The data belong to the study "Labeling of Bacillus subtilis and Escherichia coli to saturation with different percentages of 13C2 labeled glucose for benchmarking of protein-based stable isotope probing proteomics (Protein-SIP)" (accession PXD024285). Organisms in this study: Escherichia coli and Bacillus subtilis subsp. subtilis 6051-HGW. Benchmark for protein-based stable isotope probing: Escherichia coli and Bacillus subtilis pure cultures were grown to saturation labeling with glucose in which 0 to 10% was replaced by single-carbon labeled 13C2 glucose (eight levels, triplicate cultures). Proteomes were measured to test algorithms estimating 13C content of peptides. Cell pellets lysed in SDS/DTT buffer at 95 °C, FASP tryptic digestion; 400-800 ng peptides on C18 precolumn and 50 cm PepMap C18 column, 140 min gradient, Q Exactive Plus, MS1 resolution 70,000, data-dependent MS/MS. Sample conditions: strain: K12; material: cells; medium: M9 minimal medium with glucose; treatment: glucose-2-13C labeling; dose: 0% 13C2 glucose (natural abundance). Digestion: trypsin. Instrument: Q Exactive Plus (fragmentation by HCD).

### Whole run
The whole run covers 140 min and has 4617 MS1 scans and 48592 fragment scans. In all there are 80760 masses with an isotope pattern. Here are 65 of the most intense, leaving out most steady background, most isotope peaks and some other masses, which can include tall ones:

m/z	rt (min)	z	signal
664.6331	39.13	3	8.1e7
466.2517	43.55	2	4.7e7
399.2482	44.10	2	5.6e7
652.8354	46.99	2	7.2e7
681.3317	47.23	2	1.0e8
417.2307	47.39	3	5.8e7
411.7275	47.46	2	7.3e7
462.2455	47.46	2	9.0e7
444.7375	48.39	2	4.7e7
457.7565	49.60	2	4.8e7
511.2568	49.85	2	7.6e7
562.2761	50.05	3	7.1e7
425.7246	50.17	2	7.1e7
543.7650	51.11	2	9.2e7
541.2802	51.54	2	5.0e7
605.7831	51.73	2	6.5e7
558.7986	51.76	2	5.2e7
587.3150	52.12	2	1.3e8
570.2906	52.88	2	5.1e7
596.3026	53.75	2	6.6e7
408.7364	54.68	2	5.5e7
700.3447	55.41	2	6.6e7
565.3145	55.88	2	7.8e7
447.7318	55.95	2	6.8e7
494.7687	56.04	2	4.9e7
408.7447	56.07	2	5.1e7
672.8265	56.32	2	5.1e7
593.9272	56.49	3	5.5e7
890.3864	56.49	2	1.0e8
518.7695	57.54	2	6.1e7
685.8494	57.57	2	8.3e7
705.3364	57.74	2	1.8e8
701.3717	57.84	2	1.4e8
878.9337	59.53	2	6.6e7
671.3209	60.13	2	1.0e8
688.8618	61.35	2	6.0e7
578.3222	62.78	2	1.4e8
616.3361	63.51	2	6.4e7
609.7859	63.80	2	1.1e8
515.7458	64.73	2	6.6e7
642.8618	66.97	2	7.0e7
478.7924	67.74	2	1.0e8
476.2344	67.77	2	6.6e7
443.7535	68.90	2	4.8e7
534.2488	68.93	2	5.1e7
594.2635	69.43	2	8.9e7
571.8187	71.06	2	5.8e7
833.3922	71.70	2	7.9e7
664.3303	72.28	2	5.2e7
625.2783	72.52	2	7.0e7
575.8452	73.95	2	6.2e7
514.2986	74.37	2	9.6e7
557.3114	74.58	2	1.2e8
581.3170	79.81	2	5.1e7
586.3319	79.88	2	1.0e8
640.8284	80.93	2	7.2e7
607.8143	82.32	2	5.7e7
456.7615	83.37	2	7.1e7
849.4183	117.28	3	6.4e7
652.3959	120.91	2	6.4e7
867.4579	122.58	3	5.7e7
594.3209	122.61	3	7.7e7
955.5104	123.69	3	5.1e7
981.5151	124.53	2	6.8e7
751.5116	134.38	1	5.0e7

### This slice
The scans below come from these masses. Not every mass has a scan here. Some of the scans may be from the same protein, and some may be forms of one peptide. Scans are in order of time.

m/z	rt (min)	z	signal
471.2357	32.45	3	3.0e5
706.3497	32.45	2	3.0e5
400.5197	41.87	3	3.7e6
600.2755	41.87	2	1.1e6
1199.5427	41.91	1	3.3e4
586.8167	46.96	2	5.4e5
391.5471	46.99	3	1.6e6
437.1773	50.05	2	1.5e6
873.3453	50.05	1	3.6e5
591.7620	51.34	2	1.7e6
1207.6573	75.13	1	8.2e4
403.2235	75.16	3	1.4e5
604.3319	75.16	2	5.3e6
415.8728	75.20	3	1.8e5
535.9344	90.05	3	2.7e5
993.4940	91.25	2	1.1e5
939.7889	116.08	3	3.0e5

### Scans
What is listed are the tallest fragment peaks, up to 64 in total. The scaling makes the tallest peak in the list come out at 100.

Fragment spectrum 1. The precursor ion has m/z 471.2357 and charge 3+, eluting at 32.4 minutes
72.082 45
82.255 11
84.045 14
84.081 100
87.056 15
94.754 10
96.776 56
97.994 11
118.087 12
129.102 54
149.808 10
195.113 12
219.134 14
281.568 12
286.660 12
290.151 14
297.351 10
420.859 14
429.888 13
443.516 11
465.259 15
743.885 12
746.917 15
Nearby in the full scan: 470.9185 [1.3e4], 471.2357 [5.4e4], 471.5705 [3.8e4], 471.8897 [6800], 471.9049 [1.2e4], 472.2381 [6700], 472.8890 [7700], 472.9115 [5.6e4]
What it could be:
  KAQHNENNKETV [90%]
From: 2-isopropylmalate synthase (leuA, P09151)
Peak labels:
72.082 45 imm. V
82.255 11 ?
84.045 14 imm. E-H2O
84.081 100 imm. K-NH3
87.056 15 imm. N
94.754 10 ?
96.776 56 ?
97.994 11 ?
118.087 12 y1
129.102 54 ?
149.808 10 ?
195.113 12 ?
219.134 14 y2
281.568 12 ?
286.660 12 y5-H2O 2+
290.151 14 b5 2+
297.351 10 ?
420.859 14 ?
429.888 13 ?
443.516 11 ?
465.259 15 b4
743.885 12 ?
746.917 15 ?

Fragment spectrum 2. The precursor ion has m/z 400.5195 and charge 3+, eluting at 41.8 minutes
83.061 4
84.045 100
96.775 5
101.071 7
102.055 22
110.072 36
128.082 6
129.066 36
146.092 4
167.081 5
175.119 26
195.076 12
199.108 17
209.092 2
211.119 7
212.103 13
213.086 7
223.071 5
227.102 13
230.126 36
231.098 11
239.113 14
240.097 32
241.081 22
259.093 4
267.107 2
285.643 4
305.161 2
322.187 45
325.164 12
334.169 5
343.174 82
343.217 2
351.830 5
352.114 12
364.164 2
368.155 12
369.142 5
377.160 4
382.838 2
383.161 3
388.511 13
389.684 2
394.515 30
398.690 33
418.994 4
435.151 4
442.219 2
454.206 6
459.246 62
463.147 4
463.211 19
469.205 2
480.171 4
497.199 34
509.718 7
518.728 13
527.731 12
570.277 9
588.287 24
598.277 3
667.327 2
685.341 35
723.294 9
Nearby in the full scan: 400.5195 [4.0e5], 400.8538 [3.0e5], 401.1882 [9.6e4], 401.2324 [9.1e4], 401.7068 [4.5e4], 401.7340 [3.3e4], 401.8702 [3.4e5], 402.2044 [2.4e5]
What it could be:
  QQEEPEHFR [99%]
From: 2-isopropylmalate synthase (leuA, P09151)
Peak labels:
83.061 4 ?
84.045 100 imm. E-H2O
96.775 5 ?
101.071 7 a1
102.055 22 imm. E
110.072 36 imm. H
128.082 6 ?
129.066 36 ?
146.092 4 ?
167.081 5 ?
175.119 26 y1
195.076 12 ?
199.108 17 internal EP-CO
209.092 2 internal EP-H2O
211.119 7 ?
212.103 13 ?
213.086 7 ?
223.071 5 ?
227.102 13 internal EP
230.126 36 y3 2+
231.098 11 internal EE-CO
239.113 14 b2-H2O
240.097 32 b2-NH3
241.081 22 internal EE-H2O
259.093 4 internal EE
267.107 2 internal EH
285.643 4 y4-H2O 2+
305.161 2 y2-NH3
322.187 45 y2
325.164 12 ?
334.169 5 y5-H2O 2+
343.174 82 y5 2+
343.217 2 ?
351.830 5 ?
352.114 12 ?
364.164 2 internal PEH
368.155 12 b3-H2O
369.142 5 b3-NH3
377.160 4 ?
382.838 2 ?
383.161 3 ?
388.511 13 ?
389.684 2 ?
394.515 30 prec-H2O 3+
398.690 33 y6-H2O 2+
418.994 4 ?
435.151 4 ?
442.219 2 y3-NH3
454.206 6 ?
459.246 62 y3
463.147 4 ?
463.211 19 y7-H2O 2+
469.205 2 ?
480.171 4 ?
497.199 34 b4-H2O
509.718 7 ?
518.728 13 ?
527.731 12 y8-NH3 2+
570.277 9 y4-H2O
588.287 24 y4
598.277 3 ?
667.327 2 y5-H2O
685.341 35 y5
723.294 9 b6-H2O

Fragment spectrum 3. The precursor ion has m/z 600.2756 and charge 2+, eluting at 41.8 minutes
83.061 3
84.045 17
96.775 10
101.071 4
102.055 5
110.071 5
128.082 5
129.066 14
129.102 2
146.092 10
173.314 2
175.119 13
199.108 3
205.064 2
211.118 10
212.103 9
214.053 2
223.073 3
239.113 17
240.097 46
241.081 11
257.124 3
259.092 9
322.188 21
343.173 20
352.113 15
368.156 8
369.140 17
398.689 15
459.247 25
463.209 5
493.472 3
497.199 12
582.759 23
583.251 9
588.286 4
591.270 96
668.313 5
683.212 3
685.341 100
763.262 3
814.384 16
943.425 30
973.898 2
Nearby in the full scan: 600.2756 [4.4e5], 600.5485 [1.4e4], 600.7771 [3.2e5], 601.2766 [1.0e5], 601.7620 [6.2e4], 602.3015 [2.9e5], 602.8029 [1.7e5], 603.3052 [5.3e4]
The same neutral mass as scan 2, in a different charge state and at about the same time. Shared peaks include that scan's y1, y2, y3, y4, y5 and y5 2+.
What it could be:
  QQEEPEHFR [99%]
From: 2-isopropylmalate synthase (leuA, P09151)
Peak labels:
83.061 3 ?
84.045 17 imm. E-H2O
96.775 10 ?
101.071 4 a1
102.055 5 imm. E
110.071 5 imm. H
128.082 5 ?
129.066 14 ?
129.102 2 ?
146.092 10 ?
173.314 2 ?
175.119 13 y1
199.108 3 ?
205.064 2 ?
211.118 10 ?
212.103 9 ?
214.053 2 ?
223.073 3 ?
239.113 17 b2-H2O
240.097 46 b2-NH3
241.081 11 internal EE-H2O
257.124 3 b2
259.092 9 internal EE
322.188 21 y2
343.173 20 y5 2+
352.113 15 ?
368.156 8 b3-H2O
369.140 17 b3-NH3
398.689 15 y6-H2O 2+
459.247 25 y3
463.209 5 y7-H2O 2+
493.472 3 ?
497.199 12 b4-H2O
582.759 23 ?
583.251 9 ?
588.286 4 y4
591.270 96 prec-H2O 2+
668.313 5 y5-NH3
683.212 3 ?
685.341 100 y5
763.262 3 ?
814.384 16 y6
943.425 30 y7
973.898 2 ?

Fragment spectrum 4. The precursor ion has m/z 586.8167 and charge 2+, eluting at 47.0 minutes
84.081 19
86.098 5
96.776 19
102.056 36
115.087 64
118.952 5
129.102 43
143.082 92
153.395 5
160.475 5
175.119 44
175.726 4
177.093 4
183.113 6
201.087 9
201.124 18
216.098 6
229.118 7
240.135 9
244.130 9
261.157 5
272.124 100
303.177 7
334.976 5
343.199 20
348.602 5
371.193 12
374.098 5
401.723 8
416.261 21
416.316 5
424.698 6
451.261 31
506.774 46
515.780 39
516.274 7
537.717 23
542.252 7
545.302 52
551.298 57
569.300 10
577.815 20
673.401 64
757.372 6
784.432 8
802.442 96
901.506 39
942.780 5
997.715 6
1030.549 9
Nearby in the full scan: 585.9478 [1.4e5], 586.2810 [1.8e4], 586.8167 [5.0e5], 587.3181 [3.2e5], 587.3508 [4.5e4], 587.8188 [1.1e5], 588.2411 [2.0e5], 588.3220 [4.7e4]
What it could be:
  AAEVEKELQR [99%]
From: 2-isopropylmalate synthase (leuA, P09151)
Peak labels:
84.081 19 imm. K-NH3
86.098 5 imm. L/I
96.776 19 ?
102.056 36 imm. E
115.087 64 a2
118.952 5 ?
129.102 43 ?
143.082 92 b2
153.395 5 ?
160.475 5 ?
175.119 44 y1
175.726 4 ?
177.093 4 ?
183.113 6 ?
201.087 9 internal AE
201.124 18 internal EV-CO
216.098 6 ?
229.118 7 internal EV
240.135 9 ?
244.130 9 a3
261.157 5 ?
272.124 100 b3
303.177 7 y2
334.976 5 ?
343.199 20 a4
348.602 5 ?
371.193 12 b4
374.098 5 ?
401.723 8 y6 2+
416.261 21 y3
416.316 5 ?
424.698 6 ?
451.261 31 y7 2+
506.774 46 y8-H2O 2+
515.780 39 y8 2+
516.274 7 ?
537.717 23 ?
542.252 7 ?
545.302 52 y4
551.298 57 y9 2+
569.300 10 ?
577.815 20 prec-H2O 2+
673.401 64 y5
757.372 6 b7
784.432 8 y6-H2O
802.442 96 y6
901.506 39 y7
942.780 5 ?
997.715 6 ?
1030.549 9 y8

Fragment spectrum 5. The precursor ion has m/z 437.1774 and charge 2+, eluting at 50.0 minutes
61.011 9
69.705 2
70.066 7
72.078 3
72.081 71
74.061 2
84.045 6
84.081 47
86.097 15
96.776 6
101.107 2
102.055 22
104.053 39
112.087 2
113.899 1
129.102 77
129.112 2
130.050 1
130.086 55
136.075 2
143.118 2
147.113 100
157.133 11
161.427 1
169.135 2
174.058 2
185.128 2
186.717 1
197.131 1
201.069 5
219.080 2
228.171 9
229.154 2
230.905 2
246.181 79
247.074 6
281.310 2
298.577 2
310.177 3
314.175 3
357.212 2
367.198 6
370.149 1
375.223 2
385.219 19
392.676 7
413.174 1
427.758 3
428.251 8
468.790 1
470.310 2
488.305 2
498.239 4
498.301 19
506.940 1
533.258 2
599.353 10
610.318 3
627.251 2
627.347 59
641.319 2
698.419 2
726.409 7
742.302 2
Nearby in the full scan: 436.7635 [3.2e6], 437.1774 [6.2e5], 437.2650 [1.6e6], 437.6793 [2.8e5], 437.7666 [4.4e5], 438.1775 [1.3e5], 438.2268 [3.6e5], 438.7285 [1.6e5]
What it could be:
  MDEMGYK [99%]
From: 2-isopropylmalate synthase (leuA, P09151)
Peak labels:
61.011 9 ?
69.705 2 ?
70.066 7 ?
72.078 3 ?
72.081 71 ?
74.061 2 ?
84.045 6 imm. E-H2O
84.081 47 imm. K-NH3
86.097 15 ?
96.776 6 ?
101.107 2 imm. K
102.055 22 imm. E
104.053 39 imm. M
112.087 2 ?
113.899 1 ?
129.102 77 y1-H2O
129.112 2 ?
130.050 1 ?
130.086 55 y1-NH3
136.075 2 imm. Y
143.118 2 ?
147.113 100 y1
157.133 11 ?
161.427 1 ?
169.135 2 ?
174.058 2 ?
185.128 2 ?
186.717 1 ?
197.131 1 ?
201.069 5 ?
219.080 2 a2
228.171 9 ?
229.154 2 ?
230.905 2 ?
246.181 79 ?
247.074 6 b2
281.310 2 ?
298.577 2 ?
310.177 3 y2
314.175 3 ?
357.212 2 ?
367.198 6 y3
370.149 1 ?
375.223 2 ?
385.219 19 ?
392.676 7 ?
413.174 1 ?
427.758 3 ?
428.251 8 ?
468.790 1 ?
470.310 2 ?
488.305 2 ?
498.239 4 y4
498.301 19 ?
506.940 1 ?
533.258 2 ?
599.353 10 ?
610.318 3 ?
627.251 2 ?
627.347 59 ?
641.319 2 ?
698.419 2 ?
726.409 7 ?
742.302 2 y6

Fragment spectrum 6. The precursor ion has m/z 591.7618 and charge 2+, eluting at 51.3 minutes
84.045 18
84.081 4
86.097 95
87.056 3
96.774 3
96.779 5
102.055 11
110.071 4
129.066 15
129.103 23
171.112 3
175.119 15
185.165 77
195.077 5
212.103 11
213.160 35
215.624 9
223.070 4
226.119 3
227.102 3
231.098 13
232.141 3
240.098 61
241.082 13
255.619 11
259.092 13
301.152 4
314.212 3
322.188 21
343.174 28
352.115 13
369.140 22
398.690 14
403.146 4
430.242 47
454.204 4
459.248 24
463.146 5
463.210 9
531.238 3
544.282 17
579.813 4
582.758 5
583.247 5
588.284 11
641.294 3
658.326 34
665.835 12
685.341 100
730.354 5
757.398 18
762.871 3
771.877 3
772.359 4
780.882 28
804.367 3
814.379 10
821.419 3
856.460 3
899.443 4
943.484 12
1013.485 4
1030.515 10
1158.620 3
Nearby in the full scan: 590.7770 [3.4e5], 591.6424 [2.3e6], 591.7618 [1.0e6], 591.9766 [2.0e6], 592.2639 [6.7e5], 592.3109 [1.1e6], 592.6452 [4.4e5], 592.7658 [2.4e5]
Relative to scan 3, the neutral mass is about 17.03 Da lighter. The peaks in common include scan 3's y1, y2, y3, y4, y5, y5 2+ and y6. Moved by the same mass: scan 3's b2 to 240.098.
What it could be:
  (-17.03)-QQEEPEHFR [99%]
From: 2-isopropylmalate synthase (leuA, P09151)
Peak labels:
84.045 18 a1
84.081 4 ?
86.097 95 ?
87.056 3 ?
96.774 3 ?
96.779 5 ?
102.055 11 imm. E
110.071 4 imm. H
129.066 15 ?
129.103 23 ?
171.112 3 ?
175.119 15 y1
185.165 77 ?
195.077 5 ?
212.103 11 a2
213.160 35 ?
215.624 9 ?
223.070 4 b2-NH3
226.119 3 ?
227.102 3 ?
231.098 13 ?
232.141 3 ?
240.098 61 b2
241.082 13 ?
255.619 11 ?
259.092 13 ?
301.152 4 ?
314.212 3 ?
322.188 21 y2
343.174 28 y5 2+
352.115 13 b3-NH3
369.140 22 b3
398.690 14 y6-H2O 2+
403.146 4 ?
430.242 47 ?
454.204 4 ?
459.248 24 y3
463.146 5 ?
463.210 9 y7-H2O 2+
531.238 3 ?
544.282 17 ?
579.813 4 ?
582.758 5 prec-H2O 2+
583.247 5 prec-NH3 2+
588.284 11 y4
641.294 3 ?
658.326 34 ?
665.835 12 ?
685.341 100 y5
730.354 5 ?
757.398 18 ?
762.871 3 ?
771.877 3 ?
772.359 4 ?
780.882 28 ?
804.367 3 ?
814.379 10 y6
821.419 3 ?
856.460 3 ?
899.443 4 ?
943.484 12 ?
1013.485 4 ?
1030.515 10 ?
1158.620 3 ?
Likely co-fragmented peptide: IVTEGDKSSVVNNPTGR, charge 3, m/z 591.64; its peaks: b2 213.160, y2 232.141, y4 430.242, y5 544.282, y6 658.326, y7 757.398, y8 856.460, y11 1158.620

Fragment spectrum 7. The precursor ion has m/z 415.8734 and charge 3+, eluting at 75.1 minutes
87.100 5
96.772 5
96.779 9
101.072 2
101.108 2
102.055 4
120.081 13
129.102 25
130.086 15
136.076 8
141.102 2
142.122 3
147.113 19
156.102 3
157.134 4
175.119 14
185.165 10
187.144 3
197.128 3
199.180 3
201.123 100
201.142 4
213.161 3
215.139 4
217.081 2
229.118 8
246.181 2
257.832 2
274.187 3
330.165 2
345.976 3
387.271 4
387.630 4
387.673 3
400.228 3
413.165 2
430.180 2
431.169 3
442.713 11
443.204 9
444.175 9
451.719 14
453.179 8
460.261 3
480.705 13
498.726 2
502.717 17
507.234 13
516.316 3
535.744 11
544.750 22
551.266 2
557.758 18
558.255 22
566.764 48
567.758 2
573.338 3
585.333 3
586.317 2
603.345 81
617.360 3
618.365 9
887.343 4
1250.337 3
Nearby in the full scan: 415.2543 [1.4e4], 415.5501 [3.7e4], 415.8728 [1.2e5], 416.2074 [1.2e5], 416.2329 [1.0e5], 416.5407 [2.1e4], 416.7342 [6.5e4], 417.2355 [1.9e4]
What it could be:
  ITEYNVELVK plus a calcium ion in place of two protons (+37.947 Da), site not determined [90%]
From: 2-isopropylmalate synthase (leuA, P09151)
Peak labels:
87.100 5 ?
96.772 5 ?
96.779 9 ?
101.072 2 ?
101.108 2 imm. K
102.055 4 imm. E
120.081 13 ?
129.102 25 y1-H2O
130.086 15 y1-NH3
136.076 8 imm. Y
141.102 2 ?
142.122 3 ?
147.113 19 y1
156.102 3 ?
157.134 4 ?
175.119 14 ?
185.165 10 ?
187.144 3 a2
197.128 3 b2-H2O
199.180 3 ?
201.123 100 ?
201.142 4 ?
213.161 3 ?
215.139 4 b2
217.081 2 ?
229.118 8 ?
246.181 2 y2
257.832 2 ?
274.187 3 ?
330.165 2 ?
345.976 3 ?
387.271 4 ?
387.630 4 ?
387.673 3 ?
400.228 3 ?
413.165 2 ?
430.180 2 ?
431.169 3 ?
442.713 11 y7-H2O 2+
443.204 9 y7-NH3 2+
444.175 9 ?
451.719 14 y7 2+
453.179 8 ?
460.261 3 ?
480.705 13 ?
498.726 2 ?
502.717 17 ?
507.234 13 y8-H2O 2+
516.316 3 ?
535.744 11 ?
544.750 22 ?
551.266 2 ?
557.758 18 y9-H2O 2+
558.255 22 y9-NH3 2+
566.764 48 y9 2+
567.758 2 ?
573.338 3 ?
585.333 3 ?
586.317 2 ?
603.345 81 ?
617.360 3 ?
618.365 9 ?
887.343 4 b7
1250.337 3 ?

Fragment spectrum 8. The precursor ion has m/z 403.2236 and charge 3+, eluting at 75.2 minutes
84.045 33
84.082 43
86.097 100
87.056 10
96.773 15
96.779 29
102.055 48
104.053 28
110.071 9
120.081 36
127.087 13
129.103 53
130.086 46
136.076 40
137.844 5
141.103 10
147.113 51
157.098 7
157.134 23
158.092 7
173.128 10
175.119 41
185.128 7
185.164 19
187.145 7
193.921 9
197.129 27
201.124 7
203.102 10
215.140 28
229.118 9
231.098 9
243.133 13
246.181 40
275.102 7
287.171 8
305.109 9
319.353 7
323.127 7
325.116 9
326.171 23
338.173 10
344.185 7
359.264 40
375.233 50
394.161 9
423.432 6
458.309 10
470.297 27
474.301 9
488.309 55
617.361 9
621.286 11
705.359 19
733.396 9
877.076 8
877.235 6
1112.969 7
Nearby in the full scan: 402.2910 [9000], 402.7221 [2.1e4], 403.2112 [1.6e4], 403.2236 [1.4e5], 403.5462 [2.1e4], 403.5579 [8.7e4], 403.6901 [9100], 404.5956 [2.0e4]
Compared with scan 7, the neutral mass is about 37.95 Da lighter. Recurring here: that scan's b2, y1 and y2.
What it could be:
  ITEYNVELVK [99%]
From: 2-isopropylmalate synthase (leuA, P09151)
Peak labels:
84.045 33 imm. E-H2O
84.082 43 imm. K-NH3
86.097 100 imm. L/I
87.056 10 imm. N
96.773 15 ?
96.779 29 ?
102.055 48 imm. E
104.053 28 ?
110.071 9 ?
120.081 36 ?
127.087 13 ?
129.103 53 y1-H2O
130.086 46 y1-NH3
136.076 40 imm. Y
137.844 5 ?
141.103 10 ?
147.113 51 y1
157.098 7 ?
157.134 23 ?
158.092 7 ?
173.128 10 ?
175.119 41 ?
185.128 7 ?
185.164 19 ?
187.145 7 a2
193.921 9 ?
197.129 27 b2-H2O
201.124 7 internal VE-CO
203.102 10 internal TE-CO
215.140 28 b2
229.118 9 internal VE
231.098 9 internal TE
243.133 13 internal EL
246.181 40 y2
275.102 7 ?
287.171 8 ?
305.109 9 ?
319.353 7 ?
323.127 7 ?
325.116 9 ?
326.171 23 b3-H2O
338.173 10 ?
344.185 7 b3
359.264 40 y3
375.233 50 ?
394.161 9 internal TEY
423.432 6 ?
458.309 10 ?
470.297 27 y4-H2O
474.301 9 ?
488.309 55 y4
617.361 9 ?
621.286 11 b5
705.359 19 ?
733.396 9 ?
877.076 8 ?
877.235 6 ?
1112.969 7 ?

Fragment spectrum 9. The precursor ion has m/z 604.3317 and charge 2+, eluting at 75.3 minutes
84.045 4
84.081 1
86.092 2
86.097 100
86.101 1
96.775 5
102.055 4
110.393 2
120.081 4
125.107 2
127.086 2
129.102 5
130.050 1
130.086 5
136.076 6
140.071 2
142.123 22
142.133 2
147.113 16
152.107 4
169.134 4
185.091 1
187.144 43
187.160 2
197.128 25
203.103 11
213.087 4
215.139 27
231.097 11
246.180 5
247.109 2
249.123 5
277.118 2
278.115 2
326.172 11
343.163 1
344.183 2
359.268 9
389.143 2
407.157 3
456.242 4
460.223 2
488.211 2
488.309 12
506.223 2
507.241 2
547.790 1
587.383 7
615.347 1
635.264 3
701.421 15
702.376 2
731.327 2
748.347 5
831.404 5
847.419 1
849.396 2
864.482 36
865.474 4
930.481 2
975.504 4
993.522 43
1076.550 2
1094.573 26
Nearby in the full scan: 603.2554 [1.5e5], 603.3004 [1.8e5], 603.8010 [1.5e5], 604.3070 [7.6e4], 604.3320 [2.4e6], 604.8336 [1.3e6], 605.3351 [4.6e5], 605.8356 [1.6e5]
Same neutral mass as scan 8, in a different charge state and at about the same time. Shared peaks include that scan's b2, b3, y1, y2, y3 and y4.
What it could be:
  ITEYNVELVK [99%]
From: 2-isopropylmalate synthase (leuA, P09151)
Peak labels:
84.045 4 imm. E-H2O
84.081 1 imm. K-NH3
86.092 2 ?
86.097 100 imm. L/I
86.101 1 ?
96.775 5 ?
102.055 4 imm. E
110.393 2 ?
120.081 4 ?
125.107 2 ?
127.086 2 ?
129.102 5 y1-H2O
130.050 1 ?
130.086 5 y1-NH3
136.076 6 imm. Y
140.071 2 ?
142.123 22 ?
142.133 2 ?
147.113 16 y1
152.107 4 ?
169.134 4 ?
185.091 1 ?
187.144 43 a2
187.160 2 ?
197.128 25 b2-H2O
203.103 11 internal TE-CO
213.087 4 internal TE-H2O
215.139 27 b2
231.097 11 internal TE
246.180 5 y2
247.109 2 ?
249.123 5 ?
277.118 2 ?
278.115 2 internal YN
326.172 11 b3-H2O
343.163 1 internal NVE
344.183 2 b3
359.268 9 y3
389.143 2 internal EYN-H2O
407.157 3 internal EYN
456.242 4 internal NVEL
460.223 2 ?
488.211 2 ?
488.309 12 y4
506.223 2 internal EYNV
507.241 2 b4
547.790 1 y9 2+
587.383 7 y5
615.347 1 ?
635.264 3 ?
701.421 15 y6
702.376 2 ?
731.327 2 ?
748.347 5 ?
831.404 5 ?
847.419 1 ?
849.396 2 b7
864.482 36 y7
865.474 4 ?
930.481 2 ?
975.504 4 y8-H2O
993.522 43 y8
1076.550 2 y9-H2O
1094.573 26 y9

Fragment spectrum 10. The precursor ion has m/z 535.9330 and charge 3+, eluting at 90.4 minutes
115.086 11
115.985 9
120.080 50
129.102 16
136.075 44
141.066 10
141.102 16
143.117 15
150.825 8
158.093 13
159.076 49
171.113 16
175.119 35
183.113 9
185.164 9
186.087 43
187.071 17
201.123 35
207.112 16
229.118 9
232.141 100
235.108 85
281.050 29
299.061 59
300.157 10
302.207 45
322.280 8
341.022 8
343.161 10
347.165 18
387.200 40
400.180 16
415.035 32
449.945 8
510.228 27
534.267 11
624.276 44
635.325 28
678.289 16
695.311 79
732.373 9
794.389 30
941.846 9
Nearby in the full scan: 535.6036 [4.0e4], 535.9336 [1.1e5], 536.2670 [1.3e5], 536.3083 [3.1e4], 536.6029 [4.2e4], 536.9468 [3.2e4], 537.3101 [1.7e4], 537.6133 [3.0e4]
What it could be:
  DALGQVDIVANYN(+0.98)GR [99%]
From: 2-isopropylmalate synthase (leuA, P09151)
Peak labels:
115.086 11 ?
115.985 9 ?
120.080 50 ?
129.102 16 ?
136.075 44 imm. Y
141.066 10 ?
141.102 16 ?
143.117 15 internal LG-CO
150.825 8 ?
158.093 13 y1-NH3
159.076 49 a2
171.113 16 internal LG
175.119 35 y1
183.113 9 ?
185.164 9 ?
186.087 43 internal GQ
187.071 17 b2
201.123 35 internal DI-CO
207.112 16 ?
229.118 9 internal DI
232.141 100 y2
235.108 85 ?
281.050 29 ?
299.061 59 ?
300.157 10 b3
302.207 45 ?
322.280 8 ?
341.022 8 ?
343.161 10 internal QVD
347.165 18 y3
387.200 40 ?
400.180 16 internal GQVD
415.035 32 ?
449.945 8 ?
510.228 27 y4
534.267 11 ?
624.276 44 y5
635.325 28 ?
678.289 16 y6-NH3
695.311 79 y6
732.373 9 ?
794.389 30 y7
941.846 9 ?

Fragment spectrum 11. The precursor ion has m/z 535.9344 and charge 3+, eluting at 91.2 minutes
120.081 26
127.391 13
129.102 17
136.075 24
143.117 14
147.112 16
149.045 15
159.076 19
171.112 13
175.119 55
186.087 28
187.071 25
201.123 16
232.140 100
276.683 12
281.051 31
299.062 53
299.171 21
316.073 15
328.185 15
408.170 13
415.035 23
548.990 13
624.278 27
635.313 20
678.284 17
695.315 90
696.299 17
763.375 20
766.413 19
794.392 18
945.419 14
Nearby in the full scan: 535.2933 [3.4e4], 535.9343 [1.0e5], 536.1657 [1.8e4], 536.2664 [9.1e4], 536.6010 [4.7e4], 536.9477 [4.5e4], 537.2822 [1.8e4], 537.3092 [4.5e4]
The same precursor as scan 10. Shared peaks include scan 10's b2, y1, y2, y5, y6 and y7.
What it could be:
  DALGQVDIVANYN(+0.98)GR [85%]
  other [15%]
From: 2-isopropylmalate synthase (leuA, P09151)
Peak labels:
120.081 26 ?
127.391 13 ?
129.102 17 ?
136.075 24 imm. Y
143.117 14 internal LG-CO
147.112 16 ?
149.045 15 ?
159.076 19 a2
171.112 13 internal LG
175.119 55 y1
186.087 28 internal GQ
187.071 25 b2
201.123 16 ?
232.140 100 y2
276.683 12 ?
281.051 31 ?
299.062 53 ?
299.171 21 internal LGQ
316.073 15 ?
328.185 15 internal VDI
408.170 13 ?
415.035 23 ?
548.990 13 ?
624.278 27 y5
635.313 20 ?
678.284 17 y6-NH3
695.315 90 y6
696.299 17 ?
763.375 20 ?
766.413 19 ?
794.392 18 y7
945.419 14 ?

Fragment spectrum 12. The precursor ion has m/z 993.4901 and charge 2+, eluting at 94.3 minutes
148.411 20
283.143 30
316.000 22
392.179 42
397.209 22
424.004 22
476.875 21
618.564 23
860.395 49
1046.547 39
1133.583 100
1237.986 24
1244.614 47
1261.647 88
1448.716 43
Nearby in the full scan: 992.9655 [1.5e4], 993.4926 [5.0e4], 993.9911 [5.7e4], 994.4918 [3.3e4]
What it could be:
  LDYFSVQSGSNDIATAAVK [60%]
  other [40%]
From: 2-isopropylmalate synthase (leuA, P09151), if the peptide is right
Peak labels:
148.411 20 ?
283.143 30 ?
316.000 22 ?
392.179 42 b3
397.209 22 ?
424.004 22 ?
476.875 21 ?
618.564 23 ?
860.395 49 ?
1046.547 39 y11
1133.583 100 y12
1237.986 24 ?
1244.614 47 y13-NH3
1261.647 88 y13
1448.716 43 ?

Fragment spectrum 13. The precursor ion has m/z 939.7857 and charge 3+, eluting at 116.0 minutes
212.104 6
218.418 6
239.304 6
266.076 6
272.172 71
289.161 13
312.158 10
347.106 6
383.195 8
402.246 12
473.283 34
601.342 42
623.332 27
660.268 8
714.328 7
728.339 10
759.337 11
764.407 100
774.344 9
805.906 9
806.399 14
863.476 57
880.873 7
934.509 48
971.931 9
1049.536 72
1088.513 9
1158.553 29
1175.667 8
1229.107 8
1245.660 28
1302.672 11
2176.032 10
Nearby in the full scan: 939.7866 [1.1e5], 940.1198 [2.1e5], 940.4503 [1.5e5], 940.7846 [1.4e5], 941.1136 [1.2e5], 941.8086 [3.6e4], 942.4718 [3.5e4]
What it could be:
  LAC(+57.02)GEEVKAEAAN(+0.98)GNGPVDAVYQAINR [45%]
  LAC(+57.02)GEEVKAEAANGN(+0.98)GPVDAVYQAINR [40%]
From: 2-isopropylmalate synthase (leuA, P09151)
Peak labels for the leading candidate:
212.104 6 ?
218.418 6 ?
239.304 6 ?
266.076 6 ?
272.172 71 ?
289.161 13 y2
312.158 10 internal PVD
347.106 6 ?
383.195 8 internal PVDA
402.246 12 y3
473.283 34 y4
601.342 42 y5
623.332 27 y11 2+
660.268 8 b6
714.328 7 ?
728.339 10 ?
759.337 11 b7
764.407 100 y6
774.344 9 ?
805.906 9 ?
806.399 14 ?
863.476 57 y7
880.873 7 ?
934.509 48 y8
971.931 9 ?
1049.536 72 y9
1088.513 9 ?
1158.553 29 b11
1175.667 8 ?
1229.107 8 ?
1245.660 28 y11
1302.672 11 y12
2176.032 10 ?

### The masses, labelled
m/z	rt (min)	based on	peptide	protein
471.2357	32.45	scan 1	KAQHNENNKETV	leuA
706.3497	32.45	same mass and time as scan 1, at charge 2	KAQHNENNKETV	leuA
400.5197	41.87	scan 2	QQEEPEHFR	leuA
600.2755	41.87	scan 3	QQEEPEHFR	leuA
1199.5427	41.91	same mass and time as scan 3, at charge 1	QQEEPEHFR	leuA
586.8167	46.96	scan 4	AAEVEKELQR	leuA
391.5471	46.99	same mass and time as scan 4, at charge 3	AAEVEKELQR	leuA
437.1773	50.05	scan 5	MDEMGYK	leuA
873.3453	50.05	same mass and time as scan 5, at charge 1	MDEMGYK	leuA
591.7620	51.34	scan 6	(-17.03)-QQEEPEHFR	leuA
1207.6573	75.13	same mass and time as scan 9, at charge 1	ITEYNVELVK	leuA
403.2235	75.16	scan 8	ITEYNVELVK	leuA
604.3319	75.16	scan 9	ITEYNVELVK	leuA
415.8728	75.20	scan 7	ITEYNVELVK plus a calcium ion in place of two protons (+37.947 Da), site not determined	leuA
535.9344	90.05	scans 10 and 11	DALGQVDIVANYN(+0.98)GR	leuA
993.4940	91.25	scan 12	LDYFSVQSGSNDIATAAVK (uncertain)	leuA, if the peptide is right
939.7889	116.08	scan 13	LAC(+57.02)GEEVKAEAAN(+0.98)GNGPVDAVYQAINR (uncertain)	leuA

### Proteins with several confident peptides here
- Scans 1, 2, 3, 4, 5, 6, 7, 8, 9, 10, 11 and 13: 7 peptides of 2-isopropylmalate synthase (leuA, P09151). These scans cover residues 341-347, 384-392, 412-448, 459-473 and 502-523 of its 523 residues. Scan 12 may belong here too.